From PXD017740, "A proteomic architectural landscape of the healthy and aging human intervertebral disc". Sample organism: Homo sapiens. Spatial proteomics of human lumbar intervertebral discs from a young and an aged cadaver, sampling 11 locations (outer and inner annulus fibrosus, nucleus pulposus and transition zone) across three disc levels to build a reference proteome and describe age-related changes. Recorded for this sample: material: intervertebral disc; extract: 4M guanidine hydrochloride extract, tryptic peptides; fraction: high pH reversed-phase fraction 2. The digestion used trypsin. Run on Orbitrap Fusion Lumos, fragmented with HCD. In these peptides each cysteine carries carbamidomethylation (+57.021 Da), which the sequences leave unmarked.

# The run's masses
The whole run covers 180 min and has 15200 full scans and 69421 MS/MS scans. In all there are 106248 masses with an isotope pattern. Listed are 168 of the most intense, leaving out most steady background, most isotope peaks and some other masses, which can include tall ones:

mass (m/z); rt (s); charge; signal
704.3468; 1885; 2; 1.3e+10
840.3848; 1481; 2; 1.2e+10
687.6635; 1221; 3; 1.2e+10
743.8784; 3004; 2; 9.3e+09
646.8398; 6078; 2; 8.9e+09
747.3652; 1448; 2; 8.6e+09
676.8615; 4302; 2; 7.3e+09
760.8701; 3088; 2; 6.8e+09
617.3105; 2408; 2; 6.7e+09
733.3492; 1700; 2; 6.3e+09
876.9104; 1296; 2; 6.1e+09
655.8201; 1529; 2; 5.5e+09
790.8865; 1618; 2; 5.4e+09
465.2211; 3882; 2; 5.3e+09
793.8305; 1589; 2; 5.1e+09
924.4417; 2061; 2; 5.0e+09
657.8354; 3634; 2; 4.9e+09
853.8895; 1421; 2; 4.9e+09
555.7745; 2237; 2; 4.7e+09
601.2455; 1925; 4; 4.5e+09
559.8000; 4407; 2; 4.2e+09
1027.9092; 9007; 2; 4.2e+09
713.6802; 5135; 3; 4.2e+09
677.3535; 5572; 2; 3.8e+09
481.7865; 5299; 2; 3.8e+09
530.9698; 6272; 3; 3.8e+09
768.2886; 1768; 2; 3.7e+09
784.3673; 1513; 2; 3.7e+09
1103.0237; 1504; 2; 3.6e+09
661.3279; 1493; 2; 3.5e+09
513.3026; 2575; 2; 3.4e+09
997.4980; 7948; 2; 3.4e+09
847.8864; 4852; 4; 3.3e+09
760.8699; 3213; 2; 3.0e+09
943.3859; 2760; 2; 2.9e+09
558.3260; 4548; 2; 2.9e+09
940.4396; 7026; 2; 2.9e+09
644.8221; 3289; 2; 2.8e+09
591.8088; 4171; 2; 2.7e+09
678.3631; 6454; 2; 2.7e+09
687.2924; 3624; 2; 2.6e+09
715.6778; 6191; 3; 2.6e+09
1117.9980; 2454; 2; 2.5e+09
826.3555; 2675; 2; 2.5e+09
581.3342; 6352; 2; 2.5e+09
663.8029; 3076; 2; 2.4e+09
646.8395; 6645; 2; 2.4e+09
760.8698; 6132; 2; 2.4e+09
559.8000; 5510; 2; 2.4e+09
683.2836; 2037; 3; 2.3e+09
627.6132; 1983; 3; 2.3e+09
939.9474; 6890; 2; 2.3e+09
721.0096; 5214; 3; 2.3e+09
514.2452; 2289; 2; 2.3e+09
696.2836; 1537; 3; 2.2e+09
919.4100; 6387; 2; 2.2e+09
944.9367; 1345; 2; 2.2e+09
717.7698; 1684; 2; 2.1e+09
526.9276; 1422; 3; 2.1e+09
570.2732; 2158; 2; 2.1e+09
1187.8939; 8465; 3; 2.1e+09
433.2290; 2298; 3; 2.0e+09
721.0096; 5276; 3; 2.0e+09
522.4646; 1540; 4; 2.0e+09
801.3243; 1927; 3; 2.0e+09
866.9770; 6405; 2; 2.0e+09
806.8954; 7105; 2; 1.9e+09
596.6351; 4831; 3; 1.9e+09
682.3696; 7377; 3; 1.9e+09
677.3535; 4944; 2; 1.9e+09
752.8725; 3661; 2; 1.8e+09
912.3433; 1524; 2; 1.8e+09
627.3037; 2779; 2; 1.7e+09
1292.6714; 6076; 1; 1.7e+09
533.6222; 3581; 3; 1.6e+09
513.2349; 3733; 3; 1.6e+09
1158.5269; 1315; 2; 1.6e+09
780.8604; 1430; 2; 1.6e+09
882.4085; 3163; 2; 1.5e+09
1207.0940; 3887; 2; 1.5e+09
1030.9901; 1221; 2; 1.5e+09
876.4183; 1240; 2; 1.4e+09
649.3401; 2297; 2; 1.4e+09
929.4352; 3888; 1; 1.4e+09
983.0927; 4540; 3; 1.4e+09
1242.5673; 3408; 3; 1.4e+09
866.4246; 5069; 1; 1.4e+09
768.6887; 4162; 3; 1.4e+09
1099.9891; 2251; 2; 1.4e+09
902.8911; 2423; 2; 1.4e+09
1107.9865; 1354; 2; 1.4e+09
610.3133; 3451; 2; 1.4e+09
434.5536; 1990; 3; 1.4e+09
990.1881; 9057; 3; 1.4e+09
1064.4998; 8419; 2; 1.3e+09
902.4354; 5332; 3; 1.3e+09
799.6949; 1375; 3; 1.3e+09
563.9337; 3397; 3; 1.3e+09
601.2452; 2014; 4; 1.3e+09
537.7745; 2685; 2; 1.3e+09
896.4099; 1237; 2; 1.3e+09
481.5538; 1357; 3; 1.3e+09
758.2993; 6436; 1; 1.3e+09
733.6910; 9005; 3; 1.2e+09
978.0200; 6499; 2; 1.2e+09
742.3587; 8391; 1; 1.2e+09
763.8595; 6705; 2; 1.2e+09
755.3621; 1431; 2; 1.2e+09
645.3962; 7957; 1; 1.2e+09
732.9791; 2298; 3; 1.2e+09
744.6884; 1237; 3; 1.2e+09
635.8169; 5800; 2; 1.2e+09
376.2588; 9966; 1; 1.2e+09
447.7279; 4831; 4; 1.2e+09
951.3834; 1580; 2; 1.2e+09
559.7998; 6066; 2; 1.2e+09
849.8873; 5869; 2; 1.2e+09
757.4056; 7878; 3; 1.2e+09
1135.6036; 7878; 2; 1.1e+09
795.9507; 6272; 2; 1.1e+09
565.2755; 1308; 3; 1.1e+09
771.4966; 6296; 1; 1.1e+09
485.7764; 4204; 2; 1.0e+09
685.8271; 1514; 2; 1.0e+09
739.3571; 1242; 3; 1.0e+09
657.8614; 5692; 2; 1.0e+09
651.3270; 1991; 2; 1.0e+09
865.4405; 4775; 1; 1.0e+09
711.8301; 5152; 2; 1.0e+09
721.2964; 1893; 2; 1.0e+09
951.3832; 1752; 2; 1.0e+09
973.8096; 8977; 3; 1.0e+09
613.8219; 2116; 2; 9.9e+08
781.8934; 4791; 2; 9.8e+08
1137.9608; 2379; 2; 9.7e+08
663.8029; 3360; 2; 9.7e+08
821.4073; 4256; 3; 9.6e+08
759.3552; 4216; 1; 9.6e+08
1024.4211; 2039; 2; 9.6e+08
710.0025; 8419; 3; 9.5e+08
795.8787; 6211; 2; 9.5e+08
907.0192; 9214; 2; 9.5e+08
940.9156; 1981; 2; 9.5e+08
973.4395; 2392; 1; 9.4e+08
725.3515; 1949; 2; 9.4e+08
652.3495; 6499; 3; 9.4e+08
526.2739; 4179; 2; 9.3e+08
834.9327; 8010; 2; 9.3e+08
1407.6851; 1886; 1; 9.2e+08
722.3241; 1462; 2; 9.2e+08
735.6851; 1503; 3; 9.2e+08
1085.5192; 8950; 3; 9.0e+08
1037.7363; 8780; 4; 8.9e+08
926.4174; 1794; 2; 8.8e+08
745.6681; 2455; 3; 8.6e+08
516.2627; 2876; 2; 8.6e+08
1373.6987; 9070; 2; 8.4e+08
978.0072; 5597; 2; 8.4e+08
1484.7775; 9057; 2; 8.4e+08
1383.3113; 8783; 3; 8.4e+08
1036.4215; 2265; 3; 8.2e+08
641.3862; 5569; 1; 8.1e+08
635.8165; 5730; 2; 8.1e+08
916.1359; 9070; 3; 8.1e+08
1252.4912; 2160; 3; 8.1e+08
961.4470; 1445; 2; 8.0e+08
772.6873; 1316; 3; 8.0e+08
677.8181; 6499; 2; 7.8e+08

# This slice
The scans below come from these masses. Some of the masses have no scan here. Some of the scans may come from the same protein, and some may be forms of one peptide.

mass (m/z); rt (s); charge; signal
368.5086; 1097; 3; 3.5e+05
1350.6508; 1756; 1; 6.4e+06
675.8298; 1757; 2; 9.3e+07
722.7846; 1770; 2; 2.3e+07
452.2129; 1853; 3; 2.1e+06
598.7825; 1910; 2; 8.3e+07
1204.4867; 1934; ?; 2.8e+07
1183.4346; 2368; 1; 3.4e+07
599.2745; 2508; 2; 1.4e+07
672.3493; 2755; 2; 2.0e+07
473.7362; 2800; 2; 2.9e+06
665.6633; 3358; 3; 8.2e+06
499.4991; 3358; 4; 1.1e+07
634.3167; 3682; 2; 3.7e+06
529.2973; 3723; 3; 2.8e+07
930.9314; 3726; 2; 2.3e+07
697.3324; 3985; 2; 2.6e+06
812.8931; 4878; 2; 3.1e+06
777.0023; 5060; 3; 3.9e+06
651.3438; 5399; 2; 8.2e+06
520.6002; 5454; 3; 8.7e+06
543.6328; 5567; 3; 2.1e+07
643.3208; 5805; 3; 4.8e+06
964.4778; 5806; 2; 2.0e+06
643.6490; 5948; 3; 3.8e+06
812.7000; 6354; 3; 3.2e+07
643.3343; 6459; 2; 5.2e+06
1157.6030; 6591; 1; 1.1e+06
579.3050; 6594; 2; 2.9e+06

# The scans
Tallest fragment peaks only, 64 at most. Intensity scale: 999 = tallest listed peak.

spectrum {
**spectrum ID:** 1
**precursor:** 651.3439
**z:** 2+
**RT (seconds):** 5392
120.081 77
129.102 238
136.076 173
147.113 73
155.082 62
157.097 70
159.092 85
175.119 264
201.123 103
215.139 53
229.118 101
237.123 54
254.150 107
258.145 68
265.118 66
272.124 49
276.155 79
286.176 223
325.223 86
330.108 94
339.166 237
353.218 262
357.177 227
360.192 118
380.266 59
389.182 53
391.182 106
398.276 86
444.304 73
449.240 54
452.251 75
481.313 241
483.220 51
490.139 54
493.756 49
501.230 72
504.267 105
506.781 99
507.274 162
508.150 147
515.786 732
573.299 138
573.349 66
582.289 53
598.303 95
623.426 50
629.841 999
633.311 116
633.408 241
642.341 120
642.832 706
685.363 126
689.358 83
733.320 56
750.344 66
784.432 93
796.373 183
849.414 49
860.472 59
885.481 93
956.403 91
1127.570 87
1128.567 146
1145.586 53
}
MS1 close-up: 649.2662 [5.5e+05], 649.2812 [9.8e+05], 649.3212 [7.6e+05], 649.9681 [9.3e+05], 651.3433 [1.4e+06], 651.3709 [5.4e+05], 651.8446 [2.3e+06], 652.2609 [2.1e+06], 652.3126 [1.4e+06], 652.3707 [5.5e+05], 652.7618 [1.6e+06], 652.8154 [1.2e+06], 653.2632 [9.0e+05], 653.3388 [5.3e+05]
Potential peptides:
1. [Carbamyl]-IDQTVEELRR - 85%
2. something else - 15%
Protein: Apolipoprotein A-IV (APOA4, P06727)
Fragment assignments: y8^2 = 515.786, precursor-17^2 = 642.832, y1 = 175.119, a1 = 129.102, y8-17^2 = 507.274, y9-17 = 1128.567, y9^2 = 573.299, y5-17 = 685.363, precursor-18^2 = 642.341, y8-18^2 = 506.781, y7-17 = 885.481, y6-17 = 784.432, b9 = 1127.570, y3 = 444.304, b4 = 501.230, b1 = 157.097, y4 = 573.349, y9 = 1145.586, b5-18 = 582.289, b4-18 = 483.220, b2 = 272.124

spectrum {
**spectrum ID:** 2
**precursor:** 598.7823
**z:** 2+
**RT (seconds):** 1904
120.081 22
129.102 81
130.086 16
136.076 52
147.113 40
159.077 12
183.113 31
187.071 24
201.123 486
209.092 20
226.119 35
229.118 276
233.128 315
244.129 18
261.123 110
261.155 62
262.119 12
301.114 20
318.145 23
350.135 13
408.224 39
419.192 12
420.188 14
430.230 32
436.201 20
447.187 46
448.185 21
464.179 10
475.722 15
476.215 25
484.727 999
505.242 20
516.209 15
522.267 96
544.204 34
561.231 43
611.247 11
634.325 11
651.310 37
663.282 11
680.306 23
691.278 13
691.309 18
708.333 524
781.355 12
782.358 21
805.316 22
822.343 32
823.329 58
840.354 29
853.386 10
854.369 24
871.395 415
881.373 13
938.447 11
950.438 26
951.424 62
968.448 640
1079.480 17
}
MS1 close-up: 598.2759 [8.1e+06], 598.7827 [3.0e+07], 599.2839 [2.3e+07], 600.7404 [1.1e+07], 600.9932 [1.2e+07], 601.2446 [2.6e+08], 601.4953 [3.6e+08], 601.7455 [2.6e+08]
Potential peptides:
1. VEPYGENFNK - 99%
Protein: Apolipoprotein A-IV (APOA4, P06727)
Fragment assignments: y8^2 = 484.727, y8 = 968.448, y6 = 708.333, a2 = 201.123, y7 = 871.395, internal PY-28 = 233.128, b2 = 229.118, internal PY = 261.123, y4 = 522.267, y1-18 = 129.102, y8-17 = 951.424, y2 = 261.155, immonium Y = 136.076, internal EPYG = 447.187, internal PYGEN = 561.231, y1 = 147.113, y3 = 408.224, y5 = 651.310, y8-18 = 950.438, y8-17^2 = 476.215, internal GE = 187.071, y7-17 = 854.369, internal PYG = 318.145, immonium F = 120.081, internal GENF = 448.185, y4-17 = 505.242, internal GEN = 301.114, y7^2 = 436.201, y2-17 = 244.129, y6-17 = 691.309, y9-18 = 1079.480, y1-17 = 130.086, y8-18^2 = 475.722, internal YGE = 350.135, internal GE-28 = 159.077, internal NF = 262.119, y7-18 = 853.386, internal YGEN = 464.179

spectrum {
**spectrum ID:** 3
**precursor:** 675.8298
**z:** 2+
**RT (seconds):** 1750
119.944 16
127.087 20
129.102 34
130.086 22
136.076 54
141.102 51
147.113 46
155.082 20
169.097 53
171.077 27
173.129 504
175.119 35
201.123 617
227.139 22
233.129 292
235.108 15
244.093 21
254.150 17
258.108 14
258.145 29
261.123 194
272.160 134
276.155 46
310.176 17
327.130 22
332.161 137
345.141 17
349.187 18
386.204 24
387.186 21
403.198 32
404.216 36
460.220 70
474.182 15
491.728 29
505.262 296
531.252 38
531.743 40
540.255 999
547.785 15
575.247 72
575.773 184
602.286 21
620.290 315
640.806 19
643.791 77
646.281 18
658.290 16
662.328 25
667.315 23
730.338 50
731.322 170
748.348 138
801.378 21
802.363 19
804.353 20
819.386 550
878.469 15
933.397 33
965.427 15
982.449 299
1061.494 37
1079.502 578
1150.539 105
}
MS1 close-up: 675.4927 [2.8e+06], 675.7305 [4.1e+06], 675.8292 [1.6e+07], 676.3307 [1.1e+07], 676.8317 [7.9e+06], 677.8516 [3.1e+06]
Potential peptides:
1. SLAPYAQDTQEK - 99%
Protein: Apolipoprotein A-IV (APOA4, P06727)
Fragment assignments: y9^2 = 540.255, b2 = 201.123, y9 = 1079.502, y7 = 819.386, a2 = 173.129, y5 = 620.290, y8 = 982.449, y4 = 505.262, internal PY-28 = 233.129, internal PY = 261.123, y10^2 = 575.773, y6-17 = 731.322, y6 = 748.348, internal APY = 332.161, b3 = 272.160, y10 = 1150.539, internal PYAQD = 575.247, internal PYAQ = 460.220, immonium Y = 136.076, internal AP = 169.097, internal AP-28 = 141.102, y6-18 = 730.338, y1 = 147.113, y2 = 276.155, y9-17^2 = 531.743, y9-18^2 = 531.252, y9-18 = 1061.494, y3 = 404.216, y1-18 = 129.102, internal APYA = 403.198, y2-18 = 258.145, y8^2 = 491.728, y3-18 = 386.204, precursor-17^2 = 667.315, internal QDT-18 = 327.130, y1-17 = 130.086, y7-18 = 801.378, y3-17 = 387.186, internal QD = 244.093, y7-17 = 802.363, b3-18 = 254.150, internal QDT = 345.141, y8-17 = 965.427, internal YA = 235.108, internal DTQE = 474.182, internal QE = 258.108

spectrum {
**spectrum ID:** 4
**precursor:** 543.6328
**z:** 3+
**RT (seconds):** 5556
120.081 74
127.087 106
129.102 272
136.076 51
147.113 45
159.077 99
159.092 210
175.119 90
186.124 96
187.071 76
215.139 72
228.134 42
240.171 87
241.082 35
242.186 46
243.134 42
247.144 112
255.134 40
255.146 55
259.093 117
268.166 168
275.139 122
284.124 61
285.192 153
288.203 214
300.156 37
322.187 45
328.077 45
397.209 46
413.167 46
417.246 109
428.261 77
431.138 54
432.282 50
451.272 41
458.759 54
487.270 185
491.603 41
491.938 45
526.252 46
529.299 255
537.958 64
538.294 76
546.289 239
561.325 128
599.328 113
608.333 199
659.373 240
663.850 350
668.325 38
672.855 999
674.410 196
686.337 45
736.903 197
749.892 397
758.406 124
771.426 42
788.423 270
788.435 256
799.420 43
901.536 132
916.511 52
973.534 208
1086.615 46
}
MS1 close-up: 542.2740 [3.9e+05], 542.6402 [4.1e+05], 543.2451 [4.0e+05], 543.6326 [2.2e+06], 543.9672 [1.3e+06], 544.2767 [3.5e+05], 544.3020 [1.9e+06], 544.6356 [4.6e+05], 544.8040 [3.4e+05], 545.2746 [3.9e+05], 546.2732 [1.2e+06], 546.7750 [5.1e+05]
Potential peptides:
1. LK[Carbamyl]EEIGKELEELR - 85%
2. something else - 15%
Protein: Apolipoprotein A-IV (APOA4, P06727)
Fragment assignments: y11^2 = 672.855, y12-17^2 = 749.892, y11-18^2 = 663.850, y6 = 788.423, y5 = 659.373, y4 = 546.289, y2 = 288.203, y8 = 973.534, y10^2 = 608.333, y8^2 = 487.270, b2-17 = 268.166, b2 = 285.192, y12^2 = 758.406, internal EE = 259.093, y10-18^2 = 599.328, y3 = 417.246, internal GK = 186.124, y1 = 175.119, precursor-17^3 isotope = 538.294, internal EI-28 = 215.139, precursor-17^3 = 537.958, y7^2 = 458.759, y7 = 916.511, b4-17 = 526.252, y9 = 1086.615, b3-17 = 397.209, internal EI = 243.134, internal EIG = 300.156, internal EE-18 = 241.082

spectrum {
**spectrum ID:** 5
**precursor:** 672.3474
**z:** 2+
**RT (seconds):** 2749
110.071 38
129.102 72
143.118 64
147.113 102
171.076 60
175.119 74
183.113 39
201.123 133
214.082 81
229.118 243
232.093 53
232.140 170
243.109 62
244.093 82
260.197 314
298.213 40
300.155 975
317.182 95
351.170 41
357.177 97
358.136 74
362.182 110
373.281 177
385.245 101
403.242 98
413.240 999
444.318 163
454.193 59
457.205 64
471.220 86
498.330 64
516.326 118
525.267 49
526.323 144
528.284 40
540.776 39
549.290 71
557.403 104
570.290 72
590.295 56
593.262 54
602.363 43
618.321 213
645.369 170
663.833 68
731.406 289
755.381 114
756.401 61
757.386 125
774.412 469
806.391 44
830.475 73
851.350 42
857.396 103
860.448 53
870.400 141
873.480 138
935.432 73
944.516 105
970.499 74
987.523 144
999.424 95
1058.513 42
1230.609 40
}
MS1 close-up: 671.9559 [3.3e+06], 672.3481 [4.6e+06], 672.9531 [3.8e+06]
Potential peptides:
1. IDQNVEELK[Carbamyl]GR - 90%
Protein: Apolipoprotein A-IV (APOA4, P06727)
Fragment assignments: y6 = 774.412, b2 = 229.118, y2 = 232.140, y5 = 645.369, y8 = 987.523, y7 = 873.480, a2 = 201.123, y6-17 = 757.386, y4 = 516.326, y3 = 403.242, b3 = 357.177, b4 = 471.220, internal DQN = 358.136, y8-17 = 970.499, y1 = 175.119, b5 = 570.290, y9-18^2 = 549.290, precursor-17^2 = 663.833, internal DQNV = 457.205, y6-18 = 756.401, b4-17 = 454.193, y10 = 1230.609

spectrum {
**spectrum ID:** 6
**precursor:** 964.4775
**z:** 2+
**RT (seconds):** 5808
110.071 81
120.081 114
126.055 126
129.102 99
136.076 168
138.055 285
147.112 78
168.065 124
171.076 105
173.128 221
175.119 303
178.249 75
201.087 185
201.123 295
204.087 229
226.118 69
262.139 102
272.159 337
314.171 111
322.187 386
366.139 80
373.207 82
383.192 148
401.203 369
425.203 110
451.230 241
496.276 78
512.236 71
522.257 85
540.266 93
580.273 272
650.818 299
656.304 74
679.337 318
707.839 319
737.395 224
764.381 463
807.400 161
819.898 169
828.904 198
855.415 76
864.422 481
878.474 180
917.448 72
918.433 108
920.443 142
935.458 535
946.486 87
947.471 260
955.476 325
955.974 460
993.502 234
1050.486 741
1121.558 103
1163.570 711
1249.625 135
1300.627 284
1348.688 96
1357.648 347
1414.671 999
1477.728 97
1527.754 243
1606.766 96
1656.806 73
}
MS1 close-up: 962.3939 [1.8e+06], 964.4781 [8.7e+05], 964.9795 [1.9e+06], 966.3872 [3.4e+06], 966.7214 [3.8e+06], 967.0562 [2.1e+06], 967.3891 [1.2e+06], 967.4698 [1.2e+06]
Potential peptides:
1. SLAELGGHLDQQVEEFR - 99%
Protein: Apolipoprotein A-IV (APOA4, P06727)
Fragment assignments: y12 = 1414.671, y8 = 1050.486, y9 = 1163.570, y7 = 935.458, y15^2 = 864.422, y13^2 = 764.381, precursor-17^2 = 955.974, y2 = 322.187, b4 = 401.203, y11 = 1357.648, b3 = 272.159, precursor-18^2 = 955.476, y12^2 = 707.839, y5 = 679.337, y1 = 175.119, y10^2 = 650.818, b2 = 201.123, y10 = 1300.627, y4 = 580.273, y13 = 1527.754, y3 = 451.230, b10 = 993.502, a2 = 173.128, y14^2 = 828.904, internal AE = 201.087, b9 = 878.474, y14-18^2 = 819.898, y6 = 807.400, b12 = 1249.625, immonium F = 120.081, internal LAE = 314.171, y7-17 = 918.433, b11 = 1121.558, b14 = 1477.728, b13 = 1348.688, b15 = 1606.766, a4 = 373.207, immonium H = 110.071, b5-18 = 496.276, y15-18^2 = 855.415, y14 = 1656.806, y7-18 = 917.448

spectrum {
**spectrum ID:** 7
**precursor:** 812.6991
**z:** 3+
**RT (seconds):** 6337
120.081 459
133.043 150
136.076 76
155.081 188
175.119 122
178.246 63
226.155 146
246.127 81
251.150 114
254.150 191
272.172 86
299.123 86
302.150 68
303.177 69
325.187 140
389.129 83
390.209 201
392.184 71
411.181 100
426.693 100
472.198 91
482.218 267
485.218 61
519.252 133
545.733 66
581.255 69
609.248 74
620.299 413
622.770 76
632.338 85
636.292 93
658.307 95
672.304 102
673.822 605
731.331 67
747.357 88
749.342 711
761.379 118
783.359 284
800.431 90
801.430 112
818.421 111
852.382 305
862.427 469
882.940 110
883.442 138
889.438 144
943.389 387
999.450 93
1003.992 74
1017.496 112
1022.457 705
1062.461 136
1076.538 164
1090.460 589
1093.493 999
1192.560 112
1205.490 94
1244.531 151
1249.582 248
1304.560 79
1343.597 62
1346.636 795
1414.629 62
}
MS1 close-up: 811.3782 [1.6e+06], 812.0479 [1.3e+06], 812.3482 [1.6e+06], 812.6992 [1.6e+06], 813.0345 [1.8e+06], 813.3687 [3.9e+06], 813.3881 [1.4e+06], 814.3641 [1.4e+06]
Potential peptides:
1. DSPDGPTDRFSREELEWQN[Deamidated]R picked at isotope +1 - 20%
2. DSPDGPTDRFSREELEWQ[Deamidated]NR picked at isotope +1 - 10%
3. EDEEGQEGQDSMSRAKANWLR - 5%
4. something else - 65%
Protein: E3 ubiquitin-protein ligase LRSAM1 (LRSAM1, Q6UWE0), if the peptide is right
Fragment assignments (first sequence): immonium F = 120.081, y1 = 175.119

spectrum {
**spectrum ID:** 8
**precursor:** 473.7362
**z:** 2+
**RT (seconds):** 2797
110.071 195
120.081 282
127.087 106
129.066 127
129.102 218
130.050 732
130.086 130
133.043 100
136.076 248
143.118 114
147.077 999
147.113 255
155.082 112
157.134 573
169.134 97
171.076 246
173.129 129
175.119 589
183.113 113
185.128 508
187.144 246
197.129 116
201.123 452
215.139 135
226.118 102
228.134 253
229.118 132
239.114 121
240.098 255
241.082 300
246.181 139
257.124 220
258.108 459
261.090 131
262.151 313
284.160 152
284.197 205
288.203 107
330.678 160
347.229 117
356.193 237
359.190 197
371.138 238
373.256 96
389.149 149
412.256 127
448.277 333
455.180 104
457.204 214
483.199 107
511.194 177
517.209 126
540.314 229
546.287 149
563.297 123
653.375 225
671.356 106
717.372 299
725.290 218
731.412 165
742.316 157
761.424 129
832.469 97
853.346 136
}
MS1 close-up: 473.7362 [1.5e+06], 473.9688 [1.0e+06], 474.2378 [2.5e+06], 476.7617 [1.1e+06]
Potential peptides:
1. ALVQQMEQ - 99%
Protein: Apolipoprotein A-IV (APOA4, P06727)
Fragment assignments: y1 = 147.077, y1-17 = 130.050, a2 = 157.134, b2 = 185.128, y2-18 = 258.108, internal VQQ = 356.193, b5 = 540.314, b3 = 284.197, y3-18 = 389.149, y1-18 = 129.066, b4 = 412.256, y4-18 = 517.209, b6 = 671.356

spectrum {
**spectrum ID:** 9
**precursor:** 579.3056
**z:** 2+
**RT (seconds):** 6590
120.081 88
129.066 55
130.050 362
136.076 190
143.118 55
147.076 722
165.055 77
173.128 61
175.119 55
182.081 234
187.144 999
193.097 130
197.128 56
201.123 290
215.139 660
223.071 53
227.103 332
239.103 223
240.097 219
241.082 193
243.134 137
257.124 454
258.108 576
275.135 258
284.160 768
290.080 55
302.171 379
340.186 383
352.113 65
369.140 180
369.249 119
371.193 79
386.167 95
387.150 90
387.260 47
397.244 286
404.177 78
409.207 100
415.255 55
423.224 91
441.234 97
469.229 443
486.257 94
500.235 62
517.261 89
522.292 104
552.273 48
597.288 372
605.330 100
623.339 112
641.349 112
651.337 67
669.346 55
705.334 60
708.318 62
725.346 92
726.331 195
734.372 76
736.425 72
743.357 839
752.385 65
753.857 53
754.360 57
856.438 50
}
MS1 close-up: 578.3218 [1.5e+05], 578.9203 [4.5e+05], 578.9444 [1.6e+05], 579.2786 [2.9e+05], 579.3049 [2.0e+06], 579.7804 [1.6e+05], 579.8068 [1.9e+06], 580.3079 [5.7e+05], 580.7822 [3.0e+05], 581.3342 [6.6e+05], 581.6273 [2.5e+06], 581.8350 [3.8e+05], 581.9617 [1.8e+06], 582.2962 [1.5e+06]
Potential peptides:
1. TLSLPELEQQ - 99%
Protein: Apolipoprotein A-IV (APOA4, P06727)
Fragment assignments: a2 = 187.144, y6 = 743.357, b3-18 = 284.160, y1 = 147.076, b2 = 215.139, y2-17 = 258.108, y2-18 = 257.124, internal PELE = 469.229, internal LPE = 340.186, b3 = 302.171, internal PELEQ = 597.288, y1-17 = 130.050, internal PE = 227.103, internal LS = 201.123, b4-18 = 397.244, y2 = 275.135, y6-17 = 726.331, internal EL = 243.134, b6-18 = 623.339, b6 = 641.349, y3-18 = 386.167, y6-18 = 725.346, y3-17 = 387.150, y4 = 517.261, internal LEQ = 371.193, y3 = 404.177, b7-18 = 736.425, y4-17 = 500.235, internal LS-28 = 173.128, b2-18 = 197.128, b4 = 415.255, y1-18 = 129.066, y7 = 856.438, a4 = 387.260

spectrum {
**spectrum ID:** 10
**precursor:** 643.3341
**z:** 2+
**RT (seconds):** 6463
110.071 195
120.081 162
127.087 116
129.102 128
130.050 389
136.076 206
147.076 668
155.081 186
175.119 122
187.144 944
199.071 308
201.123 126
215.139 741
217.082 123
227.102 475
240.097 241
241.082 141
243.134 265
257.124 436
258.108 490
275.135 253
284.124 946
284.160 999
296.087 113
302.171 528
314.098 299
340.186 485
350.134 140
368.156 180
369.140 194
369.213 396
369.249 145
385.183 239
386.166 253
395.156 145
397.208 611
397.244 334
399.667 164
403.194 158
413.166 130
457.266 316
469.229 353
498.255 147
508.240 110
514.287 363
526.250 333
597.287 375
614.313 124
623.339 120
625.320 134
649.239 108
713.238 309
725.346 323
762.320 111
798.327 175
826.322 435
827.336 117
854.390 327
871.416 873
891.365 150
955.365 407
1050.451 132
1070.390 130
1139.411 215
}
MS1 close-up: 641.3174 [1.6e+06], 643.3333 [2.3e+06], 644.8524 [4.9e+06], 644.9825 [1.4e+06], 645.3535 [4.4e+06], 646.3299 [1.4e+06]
Relative to scan 9, the neutral mass is about 128.06 Da heavier. Shared peaks include that scan's b2, b3, y1 and y2. Shifted by that mass: that scan's y6 to 871.416 (y7 here).
Potential peptides:
1. TLSLPELEQQQ - 99%
Protein: Apolipoprotein A-IV (APOA4, P06727)
Fragment assignments: b3-18 = 284.160, a2 = 187.144, y7 = 871.416, b2 = 215.139, y1 = 147.076, b3 = 302.171, y2-17 = 258.108, internal LPE = 340.186, y2-18 = 257.124, y1-17 = 130.050, internal PELEQ = 597.287, internal PELE = 469.229, b4-18 = 397.244, y7-17 = 854.390, internal PELEQQ = 725.346, y2 = 275.135, y3-17 = 386.166, y3-18 = 385.183, y3 = 403.194, b6-18 = 623.339

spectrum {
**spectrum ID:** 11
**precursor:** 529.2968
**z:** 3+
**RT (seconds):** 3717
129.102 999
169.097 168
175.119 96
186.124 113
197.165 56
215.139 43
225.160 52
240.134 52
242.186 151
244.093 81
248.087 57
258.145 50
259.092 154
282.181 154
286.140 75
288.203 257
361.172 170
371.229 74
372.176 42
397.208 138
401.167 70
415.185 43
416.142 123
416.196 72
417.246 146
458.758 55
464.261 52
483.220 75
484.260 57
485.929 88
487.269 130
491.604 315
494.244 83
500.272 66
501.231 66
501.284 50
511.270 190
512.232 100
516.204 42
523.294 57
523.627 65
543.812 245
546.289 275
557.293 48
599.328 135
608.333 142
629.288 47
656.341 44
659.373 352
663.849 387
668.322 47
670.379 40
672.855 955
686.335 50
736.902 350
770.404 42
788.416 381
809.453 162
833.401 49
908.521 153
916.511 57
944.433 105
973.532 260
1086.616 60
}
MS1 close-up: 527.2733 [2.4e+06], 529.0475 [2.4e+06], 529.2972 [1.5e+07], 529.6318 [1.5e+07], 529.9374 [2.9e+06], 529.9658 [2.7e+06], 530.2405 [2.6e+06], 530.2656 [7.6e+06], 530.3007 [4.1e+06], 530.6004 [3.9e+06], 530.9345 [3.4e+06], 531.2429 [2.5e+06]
Relative to scan 4, this peptide measures about 43.01 Da lighter. Recurring here: scan 4's y6, y7, y7^2, y8, y8^2, y9, y10^2 and y11^2. Shifted by that mass, divided by the ion's charge: that scan's b2 to 242.186, y12^2 to 736.902.
Potential peptides:
1. LKEEIGKELEELR - 99%
Protein: Apolipoprotein A-IV (APOA4, P06727)
Fragment assignments: y11^2 = 672.855, y11-18^2 = 663.849, y6 = 788.416, y5 = 659.373, y12^2 = 736.902, y12^3 = 491.604, y4 = 546.289, y8 = 973.532, y2 = 288.203, y9^2 = 543.812, internal EE = 259.092, b2 = 242.186, y3 = 417.246, y10^2 = 608.333, y10-18^2 = 599.328, y8^2 = 487.269, internal GK = 186.124, y1 = 175.119, b3 = 371.229, b4 = 500.272, precursor-17^3 = 523.627, y9 = 1086.616, y7 = 916.511, precursor-18^3 = 523.294, y7^2 = 458.758, b8^2 = 464.261, b2-17 = 225.160, internal KE-18 = 240.134, internal KE = 258.145, y6-18 = 770.404, internal EEI = 372.176, b6 = 670.379

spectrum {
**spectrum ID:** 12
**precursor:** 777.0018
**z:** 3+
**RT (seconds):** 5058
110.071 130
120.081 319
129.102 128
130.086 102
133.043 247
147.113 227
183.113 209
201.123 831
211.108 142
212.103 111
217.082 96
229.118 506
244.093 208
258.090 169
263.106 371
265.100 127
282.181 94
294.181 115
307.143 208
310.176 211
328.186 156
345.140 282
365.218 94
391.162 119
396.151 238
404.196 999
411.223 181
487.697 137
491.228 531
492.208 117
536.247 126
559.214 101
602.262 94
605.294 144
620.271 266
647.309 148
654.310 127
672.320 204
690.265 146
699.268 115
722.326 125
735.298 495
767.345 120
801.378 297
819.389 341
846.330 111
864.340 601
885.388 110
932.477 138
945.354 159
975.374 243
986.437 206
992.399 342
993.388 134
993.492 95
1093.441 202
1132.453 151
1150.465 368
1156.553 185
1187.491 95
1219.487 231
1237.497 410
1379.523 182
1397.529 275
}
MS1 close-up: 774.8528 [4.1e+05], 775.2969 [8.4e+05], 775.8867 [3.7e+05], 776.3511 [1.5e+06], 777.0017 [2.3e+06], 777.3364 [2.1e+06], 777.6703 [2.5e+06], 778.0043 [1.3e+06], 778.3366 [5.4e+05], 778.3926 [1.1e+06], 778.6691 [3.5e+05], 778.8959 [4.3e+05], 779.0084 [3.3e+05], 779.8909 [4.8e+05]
Potential peptides:
1. EVVTDQFLCSGTQEDESPCK - 99%
Protein: Complement C2 (C2, P06681)
Fragment assignments: y3 = 404.196, a2 = 201.123, y7 = 864.340, y4 = 491.228, b2 = 229.118, y6 = 735.298, y11 = 1237.497, y10 = 1150.465, y8 = 992.399, b7 = 819.389, immonium F = 120.081, b7-18 = 801.378, internal TDQ = 345.140, y12 = 1397.529, y5 = 620.271, immonium C(cam) = 133.043, y8-17 = 975.374, y11-18 = 1219.487, y1 = 147.113, b3-18 = 310.176, y2 = 307.143, internal DQ = 244.093, b6 = 672.320, y9 = 1093.441, y12-18 = 1379.523, b4-18 = 411.223, internal PC = 258.090, b3 = 328.186, y10-18 = 1132.453, y12-18^2 = 690.265, b2-18 = 211.108, b8 = 932.477, y8-18^2 = 487.697, y1-18 = 129.102, b6-18 = 654.310, internal DQF = 391.162, internal TDQF = 492.208, y12^2 = 699.268, y7-18 = 846.330, y1-17 = 130.086, internal TD = 217.082, y5-18 = 602.262

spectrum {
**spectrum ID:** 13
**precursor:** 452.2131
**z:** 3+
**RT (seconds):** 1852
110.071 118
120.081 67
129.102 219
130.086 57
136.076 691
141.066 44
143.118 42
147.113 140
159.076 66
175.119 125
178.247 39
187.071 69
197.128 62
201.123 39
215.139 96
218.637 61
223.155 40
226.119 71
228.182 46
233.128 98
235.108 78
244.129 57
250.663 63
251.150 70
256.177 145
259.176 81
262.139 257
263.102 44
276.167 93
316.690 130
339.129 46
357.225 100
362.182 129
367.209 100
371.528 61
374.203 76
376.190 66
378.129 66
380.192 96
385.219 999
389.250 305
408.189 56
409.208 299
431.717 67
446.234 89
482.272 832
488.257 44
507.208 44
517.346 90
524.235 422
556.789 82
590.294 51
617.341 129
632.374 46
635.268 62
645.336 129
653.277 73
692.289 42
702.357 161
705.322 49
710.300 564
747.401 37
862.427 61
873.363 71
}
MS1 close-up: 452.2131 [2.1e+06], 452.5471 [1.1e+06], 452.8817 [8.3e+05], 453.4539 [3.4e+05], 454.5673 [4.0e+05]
Potential peptides:
1. RVEPYGEN[Deamidated]FN[Deamidated]K - 99%
Protein: Apolipoprotein A-IV (APOA4, P06727)
Fragment assignments: b3 = 385.219, b4 = 482.272, immonium Y = 136.076, y6 = 710.300, y4 = 524.235, y3 = 409.208, y2 = 262.139, y1-18 = 129.102, b6 = 702.357, b2 = 256.177, y1 = 147.113, a5 = 617.341, b5 = 645.336, b3-18 = 367.209, a3 = 357.225, b4-17^2 = 233.128, internal N[Deamidated]F-28 = 235.108, y5 = 653.277, y7 = 873.363, internal GE = 187.071, b2-17^2 = 120.081, internal N[Deamidated]FN[Deamidated] = 378.129, internal GE-28 = 159.076, y5-18 = 635.268, y1-17 = 130.086, y2-18 = 244.129, a2 = 228.182, internal N[Deamidated]F = 263.102, y4-17 = 507.208, y6-18 = 692.289

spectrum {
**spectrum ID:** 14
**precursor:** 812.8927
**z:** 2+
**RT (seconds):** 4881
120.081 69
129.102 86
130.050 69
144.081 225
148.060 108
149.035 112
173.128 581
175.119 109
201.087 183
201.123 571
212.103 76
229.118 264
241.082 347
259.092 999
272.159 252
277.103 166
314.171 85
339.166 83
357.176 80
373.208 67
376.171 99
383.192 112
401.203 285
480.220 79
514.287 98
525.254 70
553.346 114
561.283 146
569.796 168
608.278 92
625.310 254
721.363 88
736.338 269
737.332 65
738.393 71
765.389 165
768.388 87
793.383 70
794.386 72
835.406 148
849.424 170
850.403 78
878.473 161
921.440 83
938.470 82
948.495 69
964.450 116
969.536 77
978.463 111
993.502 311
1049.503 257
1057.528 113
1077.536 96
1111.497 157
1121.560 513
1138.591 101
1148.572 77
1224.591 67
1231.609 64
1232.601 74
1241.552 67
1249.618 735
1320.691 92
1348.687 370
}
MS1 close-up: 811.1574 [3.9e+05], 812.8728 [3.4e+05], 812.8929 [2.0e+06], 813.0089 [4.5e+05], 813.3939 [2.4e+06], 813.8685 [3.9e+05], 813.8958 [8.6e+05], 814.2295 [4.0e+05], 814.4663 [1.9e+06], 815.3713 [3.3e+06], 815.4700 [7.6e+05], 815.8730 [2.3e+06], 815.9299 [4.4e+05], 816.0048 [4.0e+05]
Compared with scan 6, this peptide measures about 303.17 Da lighter. Recurring here: scan 6's b2, b3, b4, b9, b10, b11, b12 and b13. Shifted by that mass: scan 6's y3 to 148.060 (y1 here), y4 to 277.103 (y2 here), y5 to 376.171 (y3 here), y12 to 1111.497 (y10 here), y13 to 1224.591 (y11 here).
Potential peptides:
1. SLAELGGHLDQQVEE - 99%
Protein: Apolipoprotein A-IV (APOA4, P06727)
Fragment assignments: y2-18 = 259.092, b12 = 1249.618, a2 = 173.128, b2 = 201.123, b11 = 1121.560, b13 = 1348.687, b10 = 993.502, b4 = 401.203, internal LD = 229.118, b12^2 = 625.310, b3 = 272.159, internal AE = 201.087, y2 = 277.103, b8 = 765.389, b9 = 878.473, y10 = 1111.497, b11^2 = 561.283, y1 = 148.060, y3 = 376.171, b5 = 514.287, a13 = 1320.691, internal LAE = 314.171, internal LDQ = 357.176, b12-17 = 1232.601, y1-18 = 130.050, y11 = 1224.591, a4 = 373.208, b12-18 = 1231.609

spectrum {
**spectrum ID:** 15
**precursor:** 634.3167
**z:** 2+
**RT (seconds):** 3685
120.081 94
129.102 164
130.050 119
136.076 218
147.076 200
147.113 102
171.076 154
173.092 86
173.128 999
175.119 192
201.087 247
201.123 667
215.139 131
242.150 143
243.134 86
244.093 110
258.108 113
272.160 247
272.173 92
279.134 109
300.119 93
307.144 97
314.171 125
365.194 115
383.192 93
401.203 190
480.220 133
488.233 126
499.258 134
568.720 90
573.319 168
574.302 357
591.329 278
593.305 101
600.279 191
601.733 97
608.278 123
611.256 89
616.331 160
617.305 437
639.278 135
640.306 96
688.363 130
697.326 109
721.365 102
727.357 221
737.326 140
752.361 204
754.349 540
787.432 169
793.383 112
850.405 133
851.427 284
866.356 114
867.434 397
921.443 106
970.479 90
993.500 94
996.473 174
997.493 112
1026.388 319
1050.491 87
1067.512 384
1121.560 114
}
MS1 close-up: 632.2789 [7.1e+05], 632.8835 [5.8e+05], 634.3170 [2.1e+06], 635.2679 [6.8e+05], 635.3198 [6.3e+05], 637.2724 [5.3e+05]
Against scan 14, this peptide measures about 357.15 Da lighter. The peaks in common include scan 14's b2, b3, b4, b10 and b11. Moved by the same mass: scan 14's y10 to 754.349 (y7 here), y11 to 867.434 (y8 here).
Potential peptides:
1. SLAELGGHLDQQ - 98%
Protein: Apolipoprotein A-IV (APOA4, P06727)
Fragment assignments: a2 = 173.128, b2 = 201.123, y7 = 754.349, y8 = 867.434, y10 = 1067.512, b3 = 272.160, internal AE = 201.087, y1 = 147.076, b4 = 401.203, y9 = 996.473, y7-17 = 737.326, y8-17 = 850.405, internal EL-28 = 215.139, internal LAE = 314.171, y1-17 = 130.050, internal LGGH = 365.194, b11 = 1121.560, y2-17 = 258.108, internal DQ = 244.093, y6 = 697.326, y5 = 640.306, b10 = 993.500, y10-17 = 1050.491, internal EL = 243.134, internal AE-28 = 173.092

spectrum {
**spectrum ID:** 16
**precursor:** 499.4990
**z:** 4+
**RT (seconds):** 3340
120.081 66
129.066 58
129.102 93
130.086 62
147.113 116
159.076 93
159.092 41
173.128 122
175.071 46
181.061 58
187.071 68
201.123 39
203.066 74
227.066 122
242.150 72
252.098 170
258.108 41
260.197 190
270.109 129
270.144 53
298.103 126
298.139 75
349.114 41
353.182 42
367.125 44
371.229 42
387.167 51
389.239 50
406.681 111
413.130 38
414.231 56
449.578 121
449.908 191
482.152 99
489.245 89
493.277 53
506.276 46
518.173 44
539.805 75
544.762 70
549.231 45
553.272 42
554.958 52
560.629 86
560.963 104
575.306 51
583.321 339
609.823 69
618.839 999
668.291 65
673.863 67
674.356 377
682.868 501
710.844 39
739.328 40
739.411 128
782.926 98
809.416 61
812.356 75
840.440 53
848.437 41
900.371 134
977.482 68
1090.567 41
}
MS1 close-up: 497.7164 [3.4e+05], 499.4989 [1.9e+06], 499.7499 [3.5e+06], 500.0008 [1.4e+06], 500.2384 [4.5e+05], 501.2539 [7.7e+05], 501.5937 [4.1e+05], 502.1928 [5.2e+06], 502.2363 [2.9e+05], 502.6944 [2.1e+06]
Potential peptides:
1. EN[Deamidated]ADSLQASLRPHADELK - 95%
Protein: Apolipoprotein A-IV (APOA4, P06727)
Fragment assignments: y11^2 = 618.839, y12^2 = 682.868, y12-17^2 = 674.356, y10^2 = 583.321, y2 = 260.197, y13^2 = 739.411, b3-18 = 298.103, b2-18 = 227.066, internal SL-28 = 173.128, y1 = 147.113, y15^3 isotope = 560.963, y14^2 = 782.926, internal AS = 159.076, y1-18 = 129.102, y15^3 = 560.629, y9^2 = 539.805, internal DS = 203.066, internal LQ = 242.150, internal N[Deamidated]A = 187.071, y12-18^2 = 673.863, y1-17 = 130.086, y7 = 809.416, y13^3 = 493.277, y15^2 = 840.440, y5 = 575.306, y3 = 389.239, internal DS-28 = 175.071, b5 = 518.173, y3-18 = 371.229, b13^2 = 710.844, internal SL = 201.123, b4-18 = 413.130

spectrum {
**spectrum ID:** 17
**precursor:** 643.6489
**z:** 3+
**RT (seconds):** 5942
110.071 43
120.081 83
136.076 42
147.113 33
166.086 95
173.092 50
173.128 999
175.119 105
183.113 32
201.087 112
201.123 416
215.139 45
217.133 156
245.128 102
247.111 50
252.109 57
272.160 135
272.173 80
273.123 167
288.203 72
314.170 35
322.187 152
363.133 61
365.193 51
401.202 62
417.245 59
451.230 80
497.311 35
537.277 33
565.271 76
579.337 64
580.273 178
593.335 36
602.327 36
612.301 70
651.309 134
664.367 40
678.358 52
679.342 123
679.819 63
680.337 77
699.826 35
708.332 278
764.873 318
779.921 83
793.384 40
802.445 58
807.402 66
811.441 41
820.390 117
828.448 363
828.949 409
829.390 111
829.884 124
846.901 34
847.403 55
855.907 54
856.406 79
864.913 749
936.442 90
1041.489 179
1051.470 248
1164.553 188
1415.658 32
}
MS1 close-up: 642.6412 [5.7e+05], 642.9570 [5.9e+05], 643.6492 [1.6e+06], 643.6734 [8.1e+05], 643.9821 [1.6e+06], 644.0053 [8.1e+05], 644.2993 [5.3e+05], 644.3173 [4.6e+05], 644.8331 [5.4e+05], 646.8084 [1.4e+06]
Against scan 6, the neutral mass is about 0.98 Da heavier. Shared peaks include scan 6's b3, b4, y1, y2, y3, y4, y5 and y6. Moved by the same mass, divided by the ion's charge: scan 6's y7 to 936.442, y8 to 1051.470, y9 to 1164.553, y10^2 to 651.309, y12 to 1415.658.
Potential peptides:
1. SLAELGGHLDQ[Deamidated]QVEEFR - 95%
Protein: Apolipoprotein A-IV (APOA4, P06727)
Fragment assignments: a2 = 173.128, y15^2 = 864.913, b2 = 201.123, y13^2 = 764.873, y12^2 = 708.332, y8 = 1051.470, y9 = 1164.553, y4 = 580.273, y2 = 322.187, b3 = 272.160, y10^2 = 651.309, y5 = 679.342, y14-18^2 = 820.390, internal AE = 201.087, y14^2 = 829.390, y1 = 175.119, y7 = 936.442, immonium F = 120.081, y3 = 451.230, y15-17^2 = 856.406, y6 = 807.402, y11^2 = 679.819, b4 = 401.202, internal GGH = 252.109, y15-18^2 = 855.907, internal LGGH = 365.193, internal AE-28 = 173.092, immonium H = 110.071, internal LAE = 314.170, b2-18 = 183.113, y12 = 1415.658

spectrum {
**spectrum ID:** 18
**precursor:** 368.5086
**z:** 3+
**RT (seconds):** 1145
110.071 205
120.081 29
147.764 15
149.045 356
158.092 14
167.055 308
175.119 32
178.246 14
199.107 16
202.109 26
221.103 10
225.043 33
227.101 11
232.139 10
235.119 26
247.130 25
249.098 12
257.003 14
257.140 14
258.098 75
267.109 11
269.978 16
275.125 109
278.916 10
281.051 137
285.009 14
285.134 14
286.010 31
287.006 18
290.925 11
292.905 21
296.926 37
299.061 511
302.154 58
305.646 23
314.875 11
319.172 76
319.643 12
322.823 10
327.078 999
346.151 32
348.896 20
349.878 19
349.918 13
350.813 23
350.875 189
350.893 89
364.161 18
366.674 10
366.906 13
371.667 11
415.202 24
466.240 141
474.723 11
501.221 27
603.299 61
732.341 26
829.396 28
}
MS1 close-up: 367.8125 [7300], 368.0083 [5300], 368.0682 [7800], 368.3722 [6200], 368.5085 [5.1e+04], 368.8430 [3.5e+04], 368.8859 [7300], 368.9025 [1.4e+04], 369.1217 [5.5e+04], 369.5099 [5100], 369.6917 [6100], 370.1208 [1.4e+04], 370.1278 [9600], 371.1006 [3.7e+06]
Potential peptides:
1. HHPEHFSGR - 90%
Protein: Fibronectin (FN1, P02751)
Fragment assignments: immonium H = 110.071, y4 = 466.240, b2 = 275.125, y3 = 319.172, y5 = 603.299, y5^2 = 302.154, y1 = 175.119, internal HPE-18 = 346.151, immonium F = 120.081, y7 = 829.396, b4 = 501.221, y6 = 732.341, a2 = 247.130, y7^2 = 415.202, internal HPE = 364.161, y1-17 = 158.092, b5^2 = 319.643, y8-18^2 = 474.723, y2 = 232.139, y8^3 = 322.823, y6^2 = 366.674

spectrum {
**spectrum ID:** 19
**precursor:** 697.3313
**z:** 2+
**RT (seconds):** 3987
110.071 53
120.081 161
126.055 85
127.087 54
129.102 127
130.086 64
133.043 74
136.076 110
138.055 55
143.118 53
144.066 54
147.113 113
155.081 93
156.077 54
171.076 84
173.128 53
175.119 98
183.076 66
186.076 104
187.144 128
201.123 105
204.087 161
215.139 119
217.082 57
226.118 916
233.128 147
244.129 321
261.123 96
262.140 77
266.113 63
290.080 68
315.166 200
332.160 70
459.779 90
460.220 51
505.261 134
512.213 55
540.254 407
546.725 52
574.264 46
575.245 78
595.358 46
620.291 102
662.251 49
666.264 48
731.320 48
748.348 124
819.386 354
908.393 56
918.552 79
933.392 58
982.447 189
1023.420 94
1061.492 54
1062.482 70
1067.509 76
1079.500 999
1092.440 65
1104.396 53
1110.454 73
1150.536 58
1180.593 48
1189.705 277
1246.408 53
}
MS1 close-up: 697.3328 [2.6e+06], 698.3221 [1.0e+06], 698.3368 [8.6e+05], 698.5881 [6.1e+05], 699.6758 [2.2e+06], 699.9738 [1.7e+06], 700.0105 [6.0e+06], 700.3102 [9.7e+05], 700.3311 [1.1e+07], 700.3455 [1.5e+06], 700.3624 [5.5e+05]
Compared with scan 3, this peptide measures about 43.00 Da heavier. The peaks in common include scan 3's y4, y5, y6, y7, y8, y9, y9^2 and y10. Moved by the same mass: scan 3's b2 to 244.129, b3 to 315.166.
Potential peptides:
1. [Carbamyl]-SLAPYAQDTQEK - 90%
Protein: Apolipoprotein A-IV (APOA4, P06727)
Fragment assignments: y9 = 1079.500, b2-18 = 226.118, y9^2 = 540.254, y7 = 819.386, b2 = 244.129, b3 = 315.166, y8 = 982.447, internal PY-28 = 233.128, y4 = 505.261, y1-18 = 129.102, y6 = 748.348, y1 = 147.113, immonium Y = 136.076, y5 = 620.291, internal PY = 261.123, internal PYAQD = 575.245, y9-17 = 1062.482, internal APY = 332.160, y1-17 = 130.086, y10 = 1150.536, internal DT = 217.082, y9-18 = 1061.492, internal PYAQ = 460.220, y6-17 = 731.320

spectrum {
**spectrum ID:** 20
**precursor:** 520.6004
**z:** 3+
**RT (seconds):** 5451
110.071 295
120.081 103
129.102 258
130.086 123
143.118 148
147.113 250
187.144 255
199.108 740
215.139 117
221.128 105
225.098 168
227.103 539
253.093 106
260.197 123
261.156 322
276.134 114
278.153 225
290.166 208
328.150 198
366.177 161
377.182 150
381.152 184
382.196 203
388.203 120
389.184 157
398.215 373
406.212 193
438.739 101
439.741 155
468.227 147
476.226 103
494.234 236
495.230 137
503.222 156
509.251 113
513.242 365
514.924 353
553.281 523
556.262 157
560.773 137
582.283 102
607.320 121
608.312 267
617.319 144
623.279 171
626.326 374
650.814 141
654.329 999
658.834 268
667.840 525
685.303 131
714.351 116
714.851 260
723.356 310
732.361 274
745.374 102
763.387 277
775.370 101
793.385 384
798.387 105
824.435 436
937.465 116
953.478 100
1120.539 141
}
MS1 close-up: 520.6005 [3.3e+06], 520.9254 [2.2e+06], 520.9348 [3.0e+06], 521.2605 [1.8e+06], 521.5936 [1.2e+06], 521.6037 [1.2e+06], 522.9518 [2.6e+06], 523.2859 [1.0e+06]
Potential peptides:
1. LN[Deamidated]HQLEGLTFQMK - 90%
Protein: Apolipoprotein A-IV (APOA4, P06727)
Fragment assignments: y5 = 654.329, y4 = 553.281, y7 = 824.435, b7 = 793.385, precursor-17^3 = 514.924, immonium H = 110.071, y12-18^2 = 714.851, y1-18 = 129.102, y1 = 147.113, b4 = 494.234, y2 = 278.153, y3 = 406.212, internal N[Deamidated]HQ = 381.152, b3 = 366.177, y3-17 = 389.184, internal TFQ = 377.182, y1-17 = 130.086, b5 = 607.320, y3-18 = 388.203, immonium F = 120.081, b4-18 = 476.226, b7-18 = 775.370, y8 = 953.478

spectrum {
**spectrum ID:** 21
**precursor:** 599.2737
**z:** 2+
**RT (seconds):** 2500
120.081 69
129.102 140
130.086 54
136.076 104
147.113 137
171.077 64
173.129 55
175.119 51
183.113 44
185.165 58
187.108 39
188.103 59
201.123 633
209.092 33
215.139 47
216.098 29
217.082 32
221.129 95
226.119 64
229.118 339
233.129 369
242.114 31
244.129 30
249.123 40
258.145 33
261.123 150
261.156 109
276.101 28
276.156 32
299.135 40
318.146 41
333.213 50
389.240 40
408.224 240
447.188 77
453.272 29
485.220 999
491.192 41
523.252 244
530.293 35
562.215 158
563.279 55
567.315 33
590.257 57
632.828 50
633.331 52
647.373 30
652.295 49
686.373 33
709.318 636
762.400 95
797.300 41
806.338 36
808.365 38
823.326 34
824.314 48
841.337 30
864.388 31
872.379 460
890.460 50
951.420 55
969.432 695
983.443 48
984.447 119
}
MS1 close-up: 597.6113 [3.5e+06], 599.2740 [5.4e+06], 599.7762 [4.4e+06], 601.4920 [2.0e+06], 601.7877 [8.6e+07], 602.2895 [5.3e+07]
Compared with scan 2, the neutral mass is about 0.98 Da heavier. Shared peaks include that scan's b2, y1, y2 and y3. Moved by the same mass: that scan's y4 to 523.252, y5 to 652.295, y6 to 709.318, y7 to 872.379, y8 to 969.432.
Potential peptides:
1. VEPYGEN[Deamidated]FNK - 99%
Protein: Apolipoprotein A-IV (APOA4, P06727)
Fragment assignments: y8^2 = 485.220, y8 = 969.432, y6 = 709.318, a2 = 201.123, y7 = 872.379, internal PY-28 = 233.129, b2 = 229.118, y4 = 523.252, y3 = 408.224, internal PYGEN[Deamidated] = 562.215, internal PY = 261.123, y1-18 = 129.102, y1 = 147.113, y2 = 261.156, immonium Y = 136.076, internal EPYG = 447.188, immonium F = 120.081, y8-18 = 951.420, y1-17 = 130.086, y5 = 652.295, internal PYG = 318.146, y2-17 = 244.129

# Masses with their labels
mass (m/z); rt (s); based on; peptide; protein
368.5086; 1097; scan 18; HHPEHFSGR; FN1
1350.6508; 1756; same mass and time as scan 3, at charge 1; SLAPYAQDTQEK; APOA4
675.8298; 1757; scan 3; SLAPYAQDTQEK; APOA4
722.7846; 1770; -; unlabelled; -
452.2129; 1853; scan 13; RVEPYGEN[Deamidated]FN[Deamidated]K; APOA4
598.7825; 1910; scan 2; VEPYGENFNK; APOA4
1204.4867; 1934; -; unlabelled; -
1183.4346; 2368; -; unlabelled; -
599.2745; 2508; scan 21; VEPYGEN[Deamidated]FNK; APOA4
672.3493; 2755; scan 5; IDQNVEELK[Carbamyl]GR; APOA4
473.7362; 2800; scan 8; ALVQQMEQ; APOA4
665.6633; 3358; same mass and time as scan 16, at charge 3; EN[Deamidated]ADSLQASLRPHADELK; APOA4
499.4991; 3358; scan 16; EN[Deamidated]ADSLQASLRPHADELK; APOA4
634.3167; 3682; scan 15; SLAELGGHLDQQ; APOA4
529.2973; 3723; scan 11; LKEEIGKELEELR; APOA4
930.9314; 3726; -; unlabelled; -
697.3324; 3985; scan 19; [Carbamyl]-SLAPYAQDTQEK; APOA4
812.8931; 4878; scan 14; SLAELGGHLDQQVEE; APOA4
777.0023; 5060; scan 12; EVVTDQFLCSGTQEDESPCK; C2
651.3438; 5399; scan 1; [Carbamyl]-IDQTVEELRR; APOA4
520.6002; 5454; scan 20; LN[Deamidated]HQLEGLTFQMK; APOA4
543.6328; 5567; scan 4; LK[Carbamyl]EEIGKELEELR; APOA4
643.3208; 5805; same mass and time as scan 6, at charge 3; SLAELGGHLDQQVEEFR; APOA4
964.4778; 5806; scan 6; SLAELGGHLDQQVEEFR; APOA4
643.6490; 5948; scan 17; SLAELGGHLDQ[Deamidated]QVEEFR; APOA4
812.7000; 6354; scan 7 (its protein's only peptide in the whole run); DSPDGPTDRFSREELEWQN[Deamidated]R picked at isotope +1 (only a guess); LRSAM1, if the peptide is right (rests on one peptide)
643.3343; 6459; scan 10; TLSLPELEQQQ; APOA4
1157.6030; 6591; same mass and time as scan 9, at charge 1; TLSLPELEQQ; APOA4
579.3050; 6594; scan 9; TLSLPELEQQ; APOA4

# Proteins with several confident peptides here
- Scans 1, 2, 3, 4, 5, 6, 8, 9, 10, 11, 13, 14, 15, 16, 17, 19, 20 and 21: 14 peptides of Apolipoprotein A-IV (APOA4, P06727). These scans cover residues 98-110, 170-187, 190-200, 212-246, 288-304, 306-324 and 367-377 of its 396 residues.